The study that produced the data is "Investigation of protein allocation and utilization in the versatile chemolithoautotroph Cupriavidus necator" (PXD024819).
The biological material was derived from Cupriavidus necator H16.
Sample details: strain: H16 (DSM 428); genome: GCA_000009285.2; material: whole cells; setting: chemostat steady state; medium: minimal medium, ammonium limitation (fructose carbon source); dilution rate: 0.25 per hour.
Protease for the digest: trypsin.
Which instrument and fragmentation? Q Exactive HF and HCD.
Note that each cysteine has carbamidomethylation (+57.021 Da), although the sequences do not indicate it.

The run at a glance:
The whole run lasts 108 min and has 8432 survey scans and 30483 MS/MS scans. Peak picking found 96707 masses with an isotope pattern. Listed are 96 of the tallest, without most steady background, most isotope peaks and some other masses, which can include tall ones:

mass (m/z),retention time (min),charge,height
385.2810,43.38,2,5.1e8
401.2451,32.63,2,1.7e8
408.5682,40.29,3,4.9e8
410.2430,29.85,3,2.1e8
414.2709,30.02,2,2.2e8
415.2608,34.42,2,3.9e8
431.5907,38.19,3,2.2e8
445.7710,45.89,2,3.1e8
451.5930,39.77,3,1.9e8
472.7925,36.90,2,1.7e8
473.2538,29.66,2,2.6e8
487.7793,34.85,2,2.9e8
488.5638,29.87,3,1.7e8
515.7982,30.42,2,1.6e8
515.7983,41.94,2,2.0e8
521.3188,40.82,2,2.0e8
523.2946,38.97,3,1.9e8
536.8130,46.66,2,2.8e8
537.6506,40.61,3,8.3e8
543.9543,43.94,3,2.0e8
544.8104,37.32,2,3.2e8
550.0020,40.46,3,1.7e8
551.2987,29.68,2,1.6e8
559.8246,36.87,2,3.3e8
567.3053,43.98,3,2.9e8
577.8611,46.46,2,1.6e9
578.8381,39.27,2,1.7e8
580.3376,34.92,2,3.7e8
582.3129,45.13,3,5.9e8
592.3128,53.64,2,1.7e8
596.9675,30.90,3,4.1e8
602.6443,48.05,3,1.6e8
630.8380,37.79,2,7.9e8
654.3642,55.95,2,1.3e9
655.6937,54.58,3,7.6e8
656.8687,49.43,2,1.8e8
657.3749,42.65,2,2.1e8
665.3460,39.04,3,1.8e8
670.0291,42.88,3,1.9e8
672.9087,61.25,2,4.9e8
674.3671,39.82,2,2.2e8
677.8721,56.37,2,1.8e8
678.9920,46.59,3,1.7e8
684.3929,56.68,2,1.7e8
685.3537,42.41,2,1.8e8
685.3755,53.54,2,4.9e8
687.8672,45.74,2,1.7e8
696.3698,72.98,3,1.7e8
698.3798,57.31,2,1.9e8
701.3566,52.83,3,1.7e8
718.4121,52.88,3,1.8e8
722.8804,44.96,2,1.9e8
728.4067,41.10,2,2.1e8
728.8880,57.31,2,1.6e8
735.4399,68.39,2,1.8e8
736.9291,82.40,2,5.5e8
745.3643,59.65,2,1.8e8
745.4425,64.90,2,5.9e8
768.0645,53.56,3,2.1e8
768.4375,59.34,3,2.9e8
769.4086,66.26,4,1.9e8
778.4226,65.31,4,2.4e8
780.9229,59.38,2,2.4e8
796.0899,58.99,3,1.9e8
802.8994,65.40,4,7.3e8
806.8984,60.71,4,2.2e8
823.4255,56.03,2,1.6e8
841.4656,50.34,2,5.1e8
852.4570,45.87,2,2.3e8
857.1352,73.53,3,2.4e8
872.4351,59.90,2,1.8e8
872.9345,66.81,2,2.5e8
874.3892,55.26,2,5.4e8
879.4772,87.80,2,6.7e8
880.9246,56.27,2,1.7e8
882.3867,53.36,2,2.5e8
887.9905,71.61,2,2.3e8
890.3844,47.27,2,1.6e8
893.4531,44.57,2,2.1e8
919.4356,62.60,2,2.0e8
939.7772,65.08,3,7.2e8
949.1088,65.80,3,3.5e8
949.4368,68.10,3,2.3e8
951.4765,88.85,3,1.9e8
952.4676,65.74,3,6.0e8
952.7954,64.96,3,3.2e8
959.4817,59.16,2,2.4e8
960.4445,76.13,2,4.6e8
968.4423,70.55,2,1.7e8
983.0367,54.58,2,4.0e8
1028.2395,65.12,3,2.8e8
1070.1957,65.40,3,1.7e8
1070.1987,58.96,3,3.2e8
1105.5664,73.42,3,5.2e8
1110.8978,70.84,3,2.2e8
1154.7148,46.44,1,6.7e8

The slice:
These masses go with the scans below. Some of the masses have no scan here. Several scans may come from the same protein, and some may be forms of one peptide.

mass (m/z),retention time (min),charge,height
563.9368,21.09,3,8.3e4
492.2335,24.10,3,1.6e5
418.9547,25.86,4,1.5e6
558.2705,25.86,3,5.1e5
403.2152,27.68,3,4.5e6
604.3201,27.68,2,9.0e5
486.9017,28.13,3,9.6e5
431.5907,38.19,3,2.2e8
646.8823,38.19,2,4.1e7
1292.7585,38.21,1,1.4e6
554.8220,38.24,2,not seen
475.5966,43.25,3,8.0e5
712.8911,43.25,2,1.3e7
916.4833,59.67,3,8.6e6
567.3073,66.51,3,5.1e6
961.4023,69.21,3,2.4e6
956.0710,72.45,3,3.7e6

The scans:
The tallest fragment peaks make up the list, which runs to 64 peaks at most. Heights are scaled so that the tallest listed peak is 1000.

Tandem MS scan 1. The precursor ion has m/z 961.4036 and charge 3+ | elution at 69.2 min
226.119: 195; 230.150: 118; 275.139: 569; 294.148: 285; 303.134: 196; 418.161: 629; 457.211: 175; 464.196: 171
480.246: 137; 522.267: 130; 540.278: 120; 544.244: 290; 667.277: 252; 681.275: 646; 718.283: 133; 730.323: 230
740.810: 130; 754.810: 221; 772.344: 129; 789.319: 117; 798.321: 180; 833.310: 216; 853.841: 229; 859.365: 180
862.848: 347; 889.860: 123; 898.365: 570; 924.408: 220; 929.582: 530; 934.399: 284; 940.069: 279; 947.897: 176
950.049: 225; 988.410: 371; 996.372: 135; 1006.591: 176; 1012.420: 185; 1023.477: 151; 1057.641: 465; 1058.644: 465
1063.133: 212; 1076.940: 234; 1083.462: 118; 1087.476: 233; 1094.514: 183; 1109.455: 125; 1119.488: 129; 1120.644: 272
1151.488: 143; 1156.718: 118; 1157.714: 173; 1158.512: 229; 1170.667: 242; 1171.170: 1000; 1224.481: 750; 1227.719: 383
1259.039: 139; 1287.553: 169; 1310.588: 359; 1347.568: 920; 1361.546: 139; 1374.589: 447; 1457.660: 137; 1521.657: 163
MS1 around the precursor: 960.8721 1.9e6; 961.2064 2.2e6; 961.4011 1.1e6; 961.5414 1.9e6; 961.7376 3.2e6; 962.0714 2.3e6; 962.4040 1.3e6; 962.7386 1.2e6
Fragment ions: 294.15 = y2 +M[+15.9949]K | 457.21 = y3 +Y | 544.24 = y4 +S | 730.32 = y5 +W | 859.37 = y6 +E | 988.41 = y7 +E | 1087.48 = y8 +V | 1158.51 = y9 +A | 1287.55 = y10 +E | 1374.59 = y11 +S | 1521.66 = y12 +F | 1151.49 = y18^2 | 303.13 = b2 +[+26.0157]-EF | 418.16 = b3 +D | 718.28 = b5 +YH | 833.31 = b6 +D | 996.37 = b7 +Y | 1109.46 = b8 +L | 1224.48 = b9 +D | 1361.55 = b10 +H | 681.28 = b10^2 | 754.81 = b11^2 +F | 798.32 = b12^2 +S | 862.85 = b13^2 +E | 898.37 = b14^2 +A | 947.90 = b15^2 +V | 1012.42 = b16^2 +E | 1076.94 = b17^2 +E | 230.15 = y2-CH4SO | 480.25 = y4-CH4SO | 924.41 = y7-CH4SO | 1023.48 = y8-CH4SO | 1094.51 = y9-CH4SO | 1310.59 = y11-CH4SO | 1457.66 = y12-CH4SO | 1119.49 = y18-CH4SO^2 | 789.32 = b12-H2O^2 | 853.84 = b13-H2O^2 | 275.14 = a2 | 940.07 = parent-CH4SO^3
Hits:
  [+26.0157]-EFDYHDYLDHFSEAVEEWSYM[+15.9949]K: moderate, 80%

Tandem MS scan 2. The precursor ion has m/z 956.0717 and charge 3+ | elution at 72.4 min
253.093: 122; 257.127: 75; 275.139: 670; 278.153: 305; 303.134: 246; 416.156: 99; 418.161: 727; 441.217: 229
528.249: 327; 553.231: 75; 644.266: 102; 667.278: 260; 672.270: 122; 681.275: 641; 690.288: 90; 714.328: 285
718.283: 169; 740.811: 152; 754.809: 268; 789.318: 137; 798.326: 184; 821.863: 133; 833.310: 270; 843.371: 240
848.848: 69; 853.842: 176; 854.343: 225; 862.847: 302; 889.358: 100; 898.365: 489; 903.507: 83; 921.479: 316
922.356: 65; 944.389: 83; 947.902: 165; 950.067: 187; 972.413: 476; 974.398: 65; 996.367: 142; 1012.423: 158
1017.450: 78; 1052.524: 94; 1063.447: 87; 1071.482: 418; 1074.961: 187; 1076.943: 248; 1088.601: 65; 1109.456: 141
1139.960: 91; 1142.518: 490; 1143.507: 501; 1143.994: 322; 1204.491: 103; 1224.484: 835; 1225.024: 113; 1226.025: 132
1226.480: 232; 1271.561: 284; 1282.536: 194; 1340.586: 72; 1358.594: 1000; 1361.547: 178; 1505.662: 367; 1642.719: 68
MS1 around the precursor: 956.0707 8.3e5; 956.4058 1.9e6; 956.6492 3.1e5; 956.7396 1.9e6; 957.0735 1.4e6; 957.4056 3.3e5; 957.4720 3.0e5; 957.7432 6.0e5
Fragment ions: 278.15 = y2 +MK | 441.22 = y3 +Y | 528.25 = y4 +S | 714.33 = y5 +W | 843.37 = y6 +E | 972.41 = y7 +E | 1071.48 = y8 +V | 1142.52 = y9 +A | 1271.56 = y10 +E | 1358.59 = y11 +S | 1505.66 = y12 +F | 1642.72 = y13 +H | 821.86 = y13^2 | 1017.45 = y16^2 +YLD | 1074.96 = y17^2 +D | 1225.02 = y19^2 +YH | 1282.54 = y20^2 +D | 303.13 = b2 +[+26.0157]-EF | 418.16 = b3 +D | 718.28 = b5 +YH | 833.31 = b6 +D | 996.37 = b7 +Y | 1109.46 = b8 +L | 1224.48 = b9 +D | 1361.55 = b10 +H | 681.28 = b10^2 | 754.81 = b11^2 +F | 798.33 = b12^2 +S | 862.85 = b13^2 +E | 898.37 = b14^2 +A | 947.90 = b15^2 +V | 1012.42 = b16^2 +E | 1076.94 = b17^2 +E | 1340.59 = y11-H2O | 672.27 = b10-H2O^2 | 789.32 = b12-H2O^2 | 853.84 = b13-H2O^2 | 889.36 = b14-H2O^2 | 1204.49 = b19-H2O^2 | 275.14 = a2 | 690.29 = a5 | 950.07 = parent-H2O^3 | 253.09 = int(HD) | 416.16 = int(DYH) | 854.34 = b13-H2O^2+i
Hits:
  [+26.0157]-EFDYHDYLDHFSEAVEEWSYMK: moderate, 80%

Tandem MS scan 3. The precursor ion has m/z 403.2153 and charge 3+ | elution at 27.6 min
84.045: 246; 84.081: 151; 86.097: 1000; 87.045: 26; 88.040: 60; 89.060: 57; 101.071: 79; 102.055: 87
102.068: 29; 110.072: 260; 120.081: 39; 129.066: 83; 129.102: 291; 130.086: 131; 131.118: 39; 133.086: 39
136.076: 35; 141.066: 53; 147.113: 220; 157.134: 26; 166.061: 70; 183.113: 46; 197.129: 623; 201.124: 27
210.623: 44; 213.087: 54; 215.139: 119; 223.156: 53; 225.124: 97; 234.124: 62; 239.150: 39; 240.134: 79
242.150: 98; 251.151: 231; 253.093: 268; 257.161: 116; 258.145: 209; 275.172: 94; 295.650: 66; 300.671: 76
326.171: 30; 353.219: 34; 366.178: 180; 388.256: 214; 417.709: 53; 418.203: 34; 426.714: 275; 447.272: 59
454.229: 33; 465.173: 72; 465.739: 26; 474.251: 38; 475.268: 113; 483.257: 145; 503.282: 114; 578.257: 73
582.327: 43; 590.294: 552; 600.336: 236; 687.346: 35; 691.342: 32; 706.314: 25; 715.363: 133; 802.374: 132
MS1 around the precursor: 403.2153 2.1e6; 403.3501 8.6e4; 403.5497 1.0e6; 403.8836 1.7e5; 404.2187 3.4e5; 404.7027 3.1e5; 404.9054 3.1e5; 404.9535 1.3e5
Fragment ions: 147.11 = y1 +K | 275.17 = y2 +Q | 388.26 = y3 +L | 503.28 = y4 +D | 600.34 = y5 +P | 300.67 = y5^2 | 715.36 = y6 +D | 426.71 = y7^2 +H | 483.26 = y8^2 +L | 129.10 = y1-H2O | 130.09 = y1-NH3 | 257.16 = y2-H2O | 258.15 = y2-NH3 | 582.33 = y5-H2O | 417.71 = y7-H2O^2 | 418.20 = y7-NH3^2 | 474.25 = y8-H2O^2 | 225.12 = b2-H2O | 475.27 = b4-H2O | 590.29 = b5-H2O | 295.65 = b5-H2O^2 | 687.35 = b6-H2O | 802.37 = b7-H2O | 102.06 = a1 | 215.14 = a2 | 213.09 = int(DP) | 223.16 = int(LH-CO) | 242.15 = int(LQ) | 251.15 = int(LH) | 253.09 = int(HD) | 326.17 = int(PDL) | 366.18 = int(LHD) | 454.23 = int(PDLQ) | 465.17 = int(HDPD) | 84.05 = Imm-E-H2O | 84.08 = Imm-K-NH3 | 86.10 = Imm-L/I | 88.04 = Imm-D | 101.07 = Imm-Q | 110.07 = Imm-H
Hits:
  ELLHDPDLQK: very high, 99%

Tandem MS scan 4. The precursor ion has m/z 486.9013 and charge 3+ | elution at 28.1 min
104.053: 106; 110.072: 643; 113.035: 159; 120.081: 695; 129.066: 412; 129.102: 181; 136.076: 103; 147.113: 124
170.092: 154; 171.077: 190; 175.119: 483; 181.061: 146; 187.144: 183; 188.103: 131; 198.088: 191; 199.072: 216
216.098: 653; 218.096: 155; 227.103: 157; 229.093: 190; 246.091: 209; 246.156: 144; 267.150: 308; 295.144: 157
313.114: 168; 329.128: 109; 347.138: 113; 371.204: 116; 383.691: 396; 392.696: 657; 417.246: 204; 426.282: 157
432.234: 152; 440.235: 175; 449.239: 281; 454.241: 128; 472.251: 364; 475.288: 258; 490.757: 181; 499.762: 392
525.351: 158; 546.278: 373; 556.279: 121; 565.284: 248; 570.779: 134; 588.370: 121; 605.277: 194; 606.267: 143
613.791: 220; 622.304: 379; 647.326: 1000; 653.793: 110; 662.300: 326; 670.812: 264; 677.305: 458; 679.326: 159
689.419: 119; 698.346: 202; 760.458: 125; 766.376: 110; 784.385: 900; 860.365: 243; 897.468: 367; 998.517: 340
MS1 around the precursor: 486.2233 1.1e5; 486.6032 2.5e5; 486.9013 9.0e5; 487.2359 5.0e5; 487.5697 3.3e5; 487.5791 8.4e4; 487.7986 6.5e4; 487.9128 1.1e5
Fragment ions: 175.12 = y1 +R | 246.16 = y2 +A | 432.23 = y3 +W | 546.28 = y4 +N | 647.33 = y5 +T | 784.39 = y6 +H | 392.70 = y6^2 | 897.47 = y7 +L | 449.24 = y7^2 | 998.52 = y8 +T | 499.76 = y8^2 | 565.28 = y9^2 +M | 622.30 = y10^2 +N | 679.33 = y11^2 +N | 216.10 = b2 +TN | 766.38 = y6-H2O | 383.69 = y6-H2O^2 | 440.24 = y7-H2O^2 | 490.76 = y8-H2O^2 | 556.28 = y9-H2O^2 | 613.79 = y10-NH3^2 | 670.81 = y11-NH3^2 | 198.09 = b2-H2O | 199.07 = b2-NH3 | 313.11 = b3-NH3 | 188.10 = a2 | 218.10 = int(NM-CO) | 229.09 = int(NN) | 246.09 = int(NM) | 329.13 = int(NMT-H2O) | 347.14 = int(NMT) | 104.05 = Imm-M | 110.07 = Imm-H
Hits:
  TNNMTLHTNWAR: very high, 99%

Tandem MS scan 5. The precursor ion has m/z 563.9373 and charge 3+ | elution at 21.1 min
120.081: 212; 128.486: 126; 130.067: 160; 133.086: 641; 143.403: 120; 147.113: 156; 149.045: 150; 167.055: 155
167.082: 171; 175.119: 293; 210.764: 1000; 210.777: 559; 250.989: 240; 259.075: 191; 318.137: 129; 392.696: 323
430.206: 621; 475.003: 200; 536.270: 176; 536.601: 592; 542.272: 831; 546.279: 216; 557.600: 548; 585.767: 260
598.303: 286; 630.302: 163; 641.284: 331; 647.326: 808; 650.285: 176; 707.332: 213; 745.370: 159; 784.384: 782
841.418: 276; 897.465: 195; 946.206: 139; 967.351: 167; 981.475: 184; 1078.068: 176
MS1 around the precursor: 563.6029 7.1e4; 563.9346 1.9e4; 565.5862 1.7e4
Fragment ions: 175.12 = y1 +R | 546.28 = y4 +NWA | 647.33 = y5 +T | 784.38 = y6 +H | 392.70 = y6^2 | 897.47 = y7 +L | 630.30 = y10^2 +NM[+15.9949]T | 430.21 = b4 | 598.30 = y10-CH4SO^2 | 841.42 = b8-CH4SO | 542.27 = parent-CH4SO^3 | 557.60 = parent-H2O^3
Hits:
  GRTN[+0.9840]NM[+15.9949]TLHTNWAR at M+1: moderate, 80%

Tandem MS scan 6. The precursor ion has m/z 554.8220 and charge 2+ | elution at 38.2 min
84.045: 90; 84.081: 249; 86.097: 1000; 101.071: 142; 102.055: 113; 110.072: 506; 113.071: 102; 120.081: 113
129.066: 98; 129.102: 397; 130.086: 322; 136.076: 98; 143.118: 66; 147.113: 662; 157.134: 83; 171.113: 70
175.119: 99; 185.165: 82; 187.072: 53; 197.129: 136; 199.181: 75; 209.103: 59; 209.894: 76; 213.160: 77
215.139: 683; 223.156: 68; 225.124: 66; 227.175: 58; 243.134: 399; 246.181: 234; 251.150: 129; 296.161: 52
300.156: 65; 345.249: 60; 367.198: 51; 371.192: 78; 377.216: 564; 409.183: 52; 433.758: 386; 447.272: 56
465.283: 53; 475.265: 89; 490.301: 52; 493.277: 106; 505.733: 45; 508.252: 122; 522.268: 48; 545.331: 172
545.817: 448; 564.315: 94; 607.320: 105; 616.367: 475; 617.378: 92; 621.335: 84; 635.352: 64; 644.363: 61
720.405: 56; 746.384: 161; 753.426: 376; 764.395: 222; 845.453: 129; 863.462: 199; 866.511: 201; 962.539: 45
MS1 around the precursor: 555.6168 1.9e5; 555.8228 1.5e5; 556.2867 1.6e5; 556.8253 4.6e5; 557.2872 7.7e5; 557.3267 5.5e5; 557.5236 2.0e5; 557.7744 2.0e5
Fragment ions: 147.11 = y1 +K | 246.18 = y2 +V | 345.25 = y3 +V | 545.33 = y5 +AE | 616.37 = y6 +A | 753.43 = y7 +H | 377.22 = y7^2 | 866.51 = y8 +L | 433.76 = y8^2 | 490.30 = y9^2 +I | 243.13 = b2 +EI | 493.28 = b4 +LH | 564.32 = b5 +A | 635.35 = b6 +A | 764.40 = b7 +E | 863.46 = b8 +V | 962.54 = b9 +V | 129.10 = y1-H2O | 130.09 = y1-NH3 | 225.12 = b2-H2O | 475.27 = b4-H2O | 746.38 = b7-H2O | 845.45 = b8-H2O | 102.06 = a1 | 215.14 = a2 | 465.28 = a4 | 545.82 = parent-H2O^2 | 199.18 = int(IL-CO) | 209.10 = int(HA) | 223.16 = int(LH-CO) | 227.18 = int(IL) | 251.15 = int(LH) | 300.16 = int(AEV) | 371.19 = int(AAEV) | 409.18 = int(HAAE) | 84.05 = Imm-E-H2O | 84.08 = Imm-K-NH3 | 86.10 = Imm-L/I | 110.07 = Imm-H
Hits:
  EILHAAEVVK: very high, 99%

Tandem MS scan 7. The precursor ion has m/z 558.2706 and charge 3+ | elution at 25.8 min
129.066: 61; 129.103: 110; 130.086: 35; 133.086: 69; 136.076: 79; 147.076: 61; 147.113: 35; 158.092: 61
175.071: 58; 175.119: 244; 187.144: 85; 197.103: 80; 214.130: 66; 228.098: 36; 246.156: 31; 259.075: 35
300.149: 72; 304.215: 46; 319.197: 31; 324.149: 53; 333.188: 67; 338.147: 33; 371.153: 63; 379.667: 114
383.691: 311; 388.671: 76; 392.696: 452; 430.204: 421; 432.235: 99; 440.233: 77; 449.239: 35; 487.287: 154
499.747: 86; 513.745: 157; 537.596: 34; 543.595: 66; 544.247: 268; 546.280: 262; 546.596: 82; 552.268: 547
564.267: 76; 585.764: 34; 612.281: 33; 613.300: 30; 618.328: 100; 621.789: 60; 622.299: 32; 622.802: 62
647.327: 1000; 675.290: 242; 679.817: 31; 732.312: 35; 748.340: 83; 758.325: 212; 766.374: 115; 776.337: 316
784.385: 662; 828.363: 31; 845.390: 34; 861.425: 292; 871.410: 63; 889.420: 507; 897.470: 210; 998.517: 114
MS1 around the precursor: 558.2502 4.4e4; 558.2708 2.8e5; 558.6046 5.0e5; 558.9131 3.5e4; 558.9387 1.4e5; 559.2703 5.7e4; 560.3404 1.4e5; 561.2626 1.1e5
Compared with scan 4, the neutral mass is about 214.11 Da heavier. The peaks in common include that scan's y4, y5, y6, y6^2, y7, y7^2, y8 and y10^2. Shifted by that mass: that scan's b2 to 430.20 (b4 here).
Fragment ions: 175.12 = y1 +R | 246.16 = y2 +A | 432.24 = y3 +W | 546.28 = y4 +N | 647.33 = y5 +T | 784.39 = y6 +H | 392.70 = y6^2 | 897.47 = y7 +L | 449.24 = y7^2 | 998.52 = y8 +T | 622.30 = y10^2 +NM | 679.82 = y11^2 +N[+0.9840] | 214.13 = b2 +GR | 158.09 = b3^2 +T | 430.20 = b4 +N[+0.9840] | 544.25 = b5 +N | 675.29 = b6 +M | 338.15 = b6^2 | 776.34 = b7 +T | 388.67 = b7^2 | 889.42 = b8 +L | 513.75 = b9^2 +H | 564.27 = b10^2 +T | 766.37 = y6-H2O | 383.69 = y6-H2O^2 | 440.23 = y7-H2O^2 | 613.30 = y10-H2O^2 | 197.10 = b2-NH3 | 758.33 = b7-H2O | 379.67 = b7-H2O^2 | 871.41 = b8-H2O | 612.28 = b11-H2O^2 | 748.34 = a7 | 861.43 = a8 | 552.27 = parent-H2O^3
Hits:
  GRTN[+0.9840]NMTLHTNWAR: high, 90%
  GRTNN[+0.9840]MTLHTNWAR: very low, 5%

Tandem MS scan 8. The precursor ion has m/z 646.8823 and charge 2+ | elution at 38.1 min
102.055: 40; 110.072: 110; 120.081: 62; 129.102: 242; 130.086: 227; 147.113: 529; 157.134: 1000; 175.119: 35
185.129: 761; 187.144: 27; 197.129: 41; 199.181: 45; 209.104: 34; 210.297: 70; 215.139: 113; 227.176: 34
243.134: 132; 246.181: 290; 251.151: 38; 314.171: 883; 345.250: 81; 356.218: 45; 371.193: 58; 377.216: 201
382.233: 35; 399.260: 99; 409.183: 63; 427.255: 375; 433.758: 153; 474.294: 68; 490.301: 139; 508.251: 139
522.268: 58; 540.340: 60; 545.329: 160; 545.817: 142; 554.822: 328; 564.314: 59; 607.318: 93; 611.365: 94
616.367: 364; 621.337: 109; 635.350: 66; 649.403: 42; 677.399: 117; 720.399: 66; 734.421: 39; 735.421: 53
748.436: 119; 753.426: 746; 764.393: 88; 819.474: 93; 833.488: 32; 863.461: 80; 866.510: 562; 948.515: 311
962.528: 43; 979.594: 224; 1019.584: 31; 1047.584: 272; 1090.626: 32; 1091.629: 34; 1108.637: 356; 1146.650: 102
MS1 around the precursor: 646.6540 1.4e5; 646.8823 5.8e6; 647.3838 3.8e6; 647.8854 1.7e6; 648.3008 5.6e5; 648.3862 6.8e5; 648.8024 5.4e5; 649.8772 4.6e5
Against scan 6, this peptide measures about 184.12 Da heavier. Shared peaks include scan 6's y3, y5, y6, y7, y7^2, y8, y8^2 and y9^2. Shifted by that mass: scan 6's b2 to 427.26 (b4 here), b4 to 677.40 (b6 here), b5 to 748.44 (b7 here), b6 to 819.47 (b8 here), b7 to 948.52 (b9 here).
Fragment ions: 147.11 = y1 +K | 246.18 = y2 +V | 345.25 = y3 +V | 474.29 = y4 +E | 545.33 = y5 +A | 616.37 = y6 +A | 753.43 = y7 +H | 377.22 = y7^2 | 866.51 = y8 +L | 433.76 = y8^2 | 979.59 = y9 +I | 490.30 = y9^2 | 1108.64 = y10 +E | 554.82 = y10^2 | 611.37 = y11^2 +I | 185.13 = b2 +AI | 314.17 = b3 +E | 427.26 = b4 +I | 540.34 = b5 +L | 677.40 = b6 +H | 748.44 = b7 +A | 819.47 = b8 +A | 948.52 = b9 +E | 1047.58 = b10 +V | 1146.65 = b11 +V | 129.10 = y1-H2O | 130.09 = y1-NH3 | 735.42 = y7-H2O | 1090.63 = y10-H2O | 545.82 = y10-H2O^2 | 157.13 = a2 | 399.26 = a4 | 649.40 = a6 | 1019.58 = a10 | 199.18 = int(IL-CO) | 209.10 = int(HA) | 215.14 = int(IE-CO) | 227.18 = int(IL) | 243.13 = int(IE) | 251.15 = int(LH) | 356.22 = int(IEI) | 371.19 = int(AAEV) | 409.18 = int(HAAE) | 102.06 = Imm-E | 110.07 = Imm-H | 1091.63 = y10-H2O+i
Hits:
  AIEILHAAEVVK: very high, 99%

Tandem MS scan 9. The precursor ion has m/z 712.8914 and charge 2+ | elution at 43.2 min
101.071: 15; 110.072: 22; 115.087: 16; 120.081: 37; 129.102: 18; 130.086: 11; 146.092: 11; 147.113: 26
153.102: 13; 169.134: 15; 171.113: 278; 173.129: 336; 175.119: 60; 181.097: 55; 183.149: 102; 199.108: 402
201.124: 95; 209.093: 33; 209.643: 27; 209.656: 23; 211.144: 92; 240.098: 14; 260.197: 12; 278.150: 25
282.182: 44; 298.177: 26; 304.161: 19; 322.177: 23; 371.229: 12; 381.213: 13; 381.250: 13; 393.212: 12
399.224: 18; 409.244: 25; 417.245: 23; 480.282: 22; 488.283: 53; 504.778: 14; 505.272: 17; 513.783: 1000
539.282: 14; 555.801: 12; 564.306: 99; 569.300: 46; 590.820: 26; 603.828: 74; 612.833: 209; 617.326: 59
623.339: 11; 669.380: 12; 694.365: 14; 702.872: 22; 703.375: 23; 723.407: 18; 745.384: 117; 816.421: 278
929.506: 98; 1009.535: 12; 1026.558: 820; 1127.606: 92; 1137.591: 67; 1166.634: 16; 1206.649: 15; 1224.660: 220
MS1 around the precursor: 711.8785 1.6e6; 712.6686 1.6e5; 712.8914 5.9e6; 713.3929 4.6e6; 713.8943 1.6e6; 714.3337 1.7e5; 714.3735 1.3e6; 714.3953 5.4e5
Fragment ions: 175.12 = y1 +R | 304.16 = y2 +E | 417.25 = y3 +L | 488.28 = y4 +A | 617.33 = y5 +E | 745.38 = y6 +Q | 816.42 = y7 +A | 929.51 = y8 +L | 1026.56 = y9 +P | 513.78 = y9^2 | 1127.61 = y10 +T | 564.31 = y10^2 | 1224.66 = y11 +P | 612.83 = y11^2 | 669.38 = y12^2 +L | 201.12 = b2 +SL | 298.18 = b3 +P | 399.22 = b4 +T | 1009.54 = y9-NH3 | 504.78 = y9-H2O^2 | 505.27 = y9-NH3^2 | 1206.65 = y11-H2O | 603.83 = y11-H2O^2 | 381.21 = b4-H2O | 173.13 = a2 | 371.23 = a4 | 171.11 = int(PT-CO) | 181.10 = int(PT-H2O) | 183.15 = int(LP-CO) | 199.11 = int(PT) | 211.14 = int(LP) | 282.18 = int(PLA) | 409.24 = int(LPTP) | 480.28 = int(PTPLA) | 539.28 = int(PLAQE) | 101.07 = Imm-Q
Hits:
  SLPTPLAQEALER: very high, 99%

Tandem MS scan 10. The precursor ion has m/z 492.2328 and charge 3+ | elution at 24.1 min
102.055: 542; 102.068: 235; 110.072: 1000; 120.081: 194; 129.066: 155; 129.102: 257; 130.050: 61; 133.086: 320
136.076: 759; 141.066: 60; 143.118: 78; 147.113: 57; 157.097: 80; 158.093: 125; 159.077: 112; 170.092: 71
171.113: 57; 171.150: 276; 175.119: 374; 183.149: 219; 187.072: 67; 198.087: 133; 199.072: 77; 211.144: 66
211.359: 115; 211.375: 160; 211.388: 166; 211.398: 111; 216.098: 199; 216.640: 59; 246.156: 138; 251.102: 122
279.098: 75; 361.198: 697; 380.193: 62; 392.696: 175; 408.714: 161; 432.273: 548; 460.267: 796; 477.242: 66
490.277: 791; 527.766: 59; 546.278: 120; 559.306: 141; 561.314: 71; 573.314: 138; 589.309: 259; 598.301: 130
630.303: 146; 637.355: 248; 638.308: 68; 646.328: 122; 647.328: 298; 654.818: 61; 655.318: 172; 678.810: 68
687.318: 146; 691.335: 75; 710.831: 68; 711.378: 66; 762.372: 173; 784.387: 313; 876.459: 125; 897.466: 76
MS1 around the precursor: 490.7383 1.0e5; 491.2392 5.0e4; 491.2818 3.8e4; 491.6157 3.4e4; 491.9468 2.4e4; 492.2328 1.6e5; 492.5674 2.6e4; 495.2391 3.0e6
Compared with scan 4, the neutral mass is about 15.99 Da heavier. Shared peaks include scan 4's b2, y1, y2, y4, y5, y6, y6^2 and y7. Moved by the same mass, divided by the ion's charge: scan 4's y10^2 to 630.30, y11^2 to 687.32.
Fragment ions: 175.12 = y1 +R | 246.16 = y2 +A | 546.28 = y4 +NW | 647.33 = y5 +T | 784.39 = y6 +H | 392.70 = y6^2 | 897.47 = y7 +L | 630.30 = y10^2 +NM[+15.9949]T | 687.32 = y11^2 +N | 216.10 = b2 +TN | 158.09 = y1-NH3 | 598.30 = y10-CH4SO^2 | 678.81 = y11-NH3^2 | 198.09 = b2-H2O | 199.07 = b2-NH3 | 110.07 = Imm-H
Hits:
  TNNM[+15.9949]TLHTNWAR: very high, 99%

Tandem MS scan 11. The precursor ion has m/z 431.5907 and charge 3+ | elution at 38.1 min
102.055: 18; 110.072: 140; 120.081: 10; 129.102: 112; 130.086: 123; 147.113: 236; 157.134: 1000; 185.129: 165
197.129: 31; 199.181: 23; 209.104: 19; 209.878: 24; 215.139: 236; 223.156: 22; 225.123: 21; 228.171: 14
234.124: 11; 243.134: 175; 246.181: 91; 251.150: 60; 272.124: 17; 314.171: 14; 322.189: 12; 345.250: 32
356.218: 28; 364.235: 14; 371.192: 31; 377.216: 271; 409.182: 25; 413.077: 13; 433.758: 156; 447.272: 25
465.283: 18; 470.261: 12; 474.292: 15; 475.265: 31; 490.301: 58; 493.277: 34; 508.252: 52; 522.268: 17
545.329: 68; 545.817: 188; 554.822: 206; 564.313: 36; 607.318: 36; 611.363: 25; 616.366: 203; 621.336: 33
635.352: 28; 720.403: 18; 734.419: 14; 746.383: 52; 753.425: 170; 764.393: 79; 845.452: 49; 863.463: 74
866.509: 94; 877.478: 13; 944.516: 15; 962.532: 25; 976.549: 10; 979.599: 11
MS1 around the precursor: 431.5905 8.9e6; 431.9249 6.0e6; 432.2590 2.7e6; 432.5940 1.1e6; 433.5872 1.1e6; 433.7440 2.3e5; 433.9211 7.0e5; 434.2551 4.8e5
Same neutral mass as scan 8, at another charge and at about the same time. Recurring here: that scan's y7, y7^2, y8, y8^2, y9, y9^2, y10^2 and y11^2.
Fragment ions: 147.11 = y1 +K | 246.18 = y2 +V | 345.25 = y3 +V | 474.29 = y4 +E | 545.33 = y5 +A | 616.37 = y6 +A | 753.43 = y7 +H | 377.22 = y7^2 | 866.51 = y8 +L | 433.76 = y8^2 | 979.60 = y9 +I | 490.30 = y9^2 | 554.82 = y10^2 +E | 611.36 = y11^2 +I | 185.13 = b2 +AI | 314.17 = b3 +E | 129.10 = y1-H2O | 130.09 = y1-NH3 | 228.17 = y2-H2O | 545.82 = y10-H2O^2 | 157.13 = a2 | 209.10 = int(HA) | 215.14 = int(IE-CO) | 223.16 = int(LH-CO) | 225.12 = int(IE-H2O) | 243.13 = int(IE) | 251.15 = int(LH) | 272.12 = int(AAE) | 322.19 = int(LHA) | 356.22 = int(IEI) | 364.24 = int(ILH) | 371.19 = int(AAEV) | 409.18 = int(HAAE) | 493.28 = int(EILH) | 102.06 = Imm-E | 110.07 = Imm-H
Hits:
  AIEILHAAEVVK: very high, 99%

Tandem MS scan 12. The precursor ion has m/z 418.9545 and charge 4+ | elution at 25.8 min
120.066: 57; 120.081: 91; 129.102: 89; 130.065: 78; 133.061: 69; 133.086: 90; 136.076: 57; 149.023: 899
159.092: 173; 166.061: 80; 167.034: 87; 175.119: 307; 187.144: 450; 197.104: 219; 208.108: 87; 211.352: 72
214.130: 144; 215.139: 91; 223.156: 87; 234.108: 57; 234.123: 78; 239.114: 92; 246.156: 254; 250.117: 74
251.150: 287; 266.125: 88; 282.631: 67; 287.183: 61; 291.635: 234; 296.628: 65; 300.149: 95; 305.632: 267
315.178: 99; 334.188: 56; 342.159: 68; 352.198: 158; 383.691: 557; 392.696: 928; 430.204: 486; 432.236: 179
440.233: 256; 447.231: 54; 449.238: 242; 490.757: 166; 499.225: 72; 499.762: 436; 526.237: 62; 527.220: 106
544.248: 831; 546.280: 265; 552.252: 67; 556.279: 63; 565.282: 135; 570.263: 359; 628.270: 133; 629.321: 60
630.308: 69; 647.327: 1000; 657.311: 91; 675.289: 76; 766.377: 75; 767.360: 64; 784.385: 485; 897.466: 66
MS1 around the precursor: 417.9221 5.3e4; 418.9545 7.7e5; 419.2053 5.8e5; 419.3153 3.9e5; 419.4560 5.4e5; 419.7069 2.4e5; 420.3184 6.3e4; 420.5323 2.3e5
The same neutral mass as scan 7, in a different charge state and at about the same time. Shared peaks include that scan's y2, y3, y4, y5, y6, y6^2, y7 and y7^2.
Fragment ions: 175.12 = y1 +R | 246.16 = y2 +A | 432.24 = y3 +W | 546.28 = y4 +N | 647.33 = y5 +T | 784.39 = y6 +H | 392.70 = y6^2 | 897.47 = y7 +L | 449.24 = y7^2 | 499.76 = y8^2 +T | 565.28 = y9^2 +M | 214.13 = b2 +GR | 315.18 = b3 +T | 430.20 = b4 +N[+0.9840] | 544.25 = b5 +N | 675.29 = b6 +M | 208.11 = y3-NH3^2 | 629.32 = y5-H2O | 766.38 = y6-H2O | 767.36 = y6-NH3 | 383.69 = y6-H2O^2 | 440.23 = y7-H2O^2 | 490.76 = y8-H2O^2 | 556.28 = y9-H2O^2 | 197.10 = b2-NH3 | 526.24 = b5-H2O | 527.22 = b5-NH3 | 287.18 = a3 | 187.14 = int(TL-CO) | 215.14 = int(TL) | 223.16 = int(LH-CO) | 239.11 = int(HT) | 251.15 = int(LH) | 334.19 = int(TLH-H2O) | 352.20 = int(TLH) | 159.09 = Imm-W
Hits:
  GRTN[+0.9840]NMTLHTNWAR: high, 90%
  GRTNN[+0.9840]MTLHTNWAR: very low, 10%

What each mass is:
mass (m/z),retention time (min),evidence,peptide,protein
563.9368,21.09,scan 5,GRTN[+0.9840]NM[+15.9949]TLHTNWAR at M+1 (uncertain),"hoxH, if the peptide is right"
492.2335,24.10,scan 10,TNNM[+15.9949]TLHTNWAR,hoxH
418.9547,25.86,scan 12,GRTN[+0.9840]NMTLHTNWAR (site uncertain),hoxH
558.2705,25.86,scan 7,GRTN[+0.9840]NMTLHTNWAR (site uncertain),hoxH
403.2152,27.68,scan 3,ELLHDPDLQK,hoxH
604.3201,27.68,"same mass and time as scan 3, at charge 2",ELLHDPDLQK,hoxH
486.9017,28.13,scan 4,TNNMTLHTNWAR,hoxH
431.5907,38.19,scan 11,AIEILHAAEVVK,hoxH
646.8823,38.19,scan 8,AIEILHAAEVVK,hoxH
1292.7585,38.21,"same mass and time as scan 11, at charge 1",AIEILHAAEVVK,hoxH
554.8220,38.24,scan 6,EILHAAEVVK,hoxH
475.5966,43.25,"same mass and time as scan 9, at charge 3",SLPTPLAQEALER,hoxH
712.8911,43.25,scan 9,SLPTPLAQEALER,hoxH
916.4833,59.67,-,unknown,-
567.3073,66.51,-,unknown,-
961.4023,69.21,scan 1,[+26.0157]-EFDYHDYLDHFSEAVEEWSYM[+15.9949]K (uncertain),"hoxH, if the peptide is right"
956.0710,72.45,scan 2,[+26.0157]-EFDYHDYLDHFSEAVEEWSYMK (uncertain),"hoxH, if the peptide is right"

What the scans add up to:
- Scans 3, 4, 6, 7, 8, 9, 10, 11 and 12: 6 peptides of NAD-reducing hydrogenase HoxS subunit beta (hoxH, P22320). These scans cover residues 313-325 and 332-367 of its 488 residues. Scans 1, 2 and 5 may belong here too.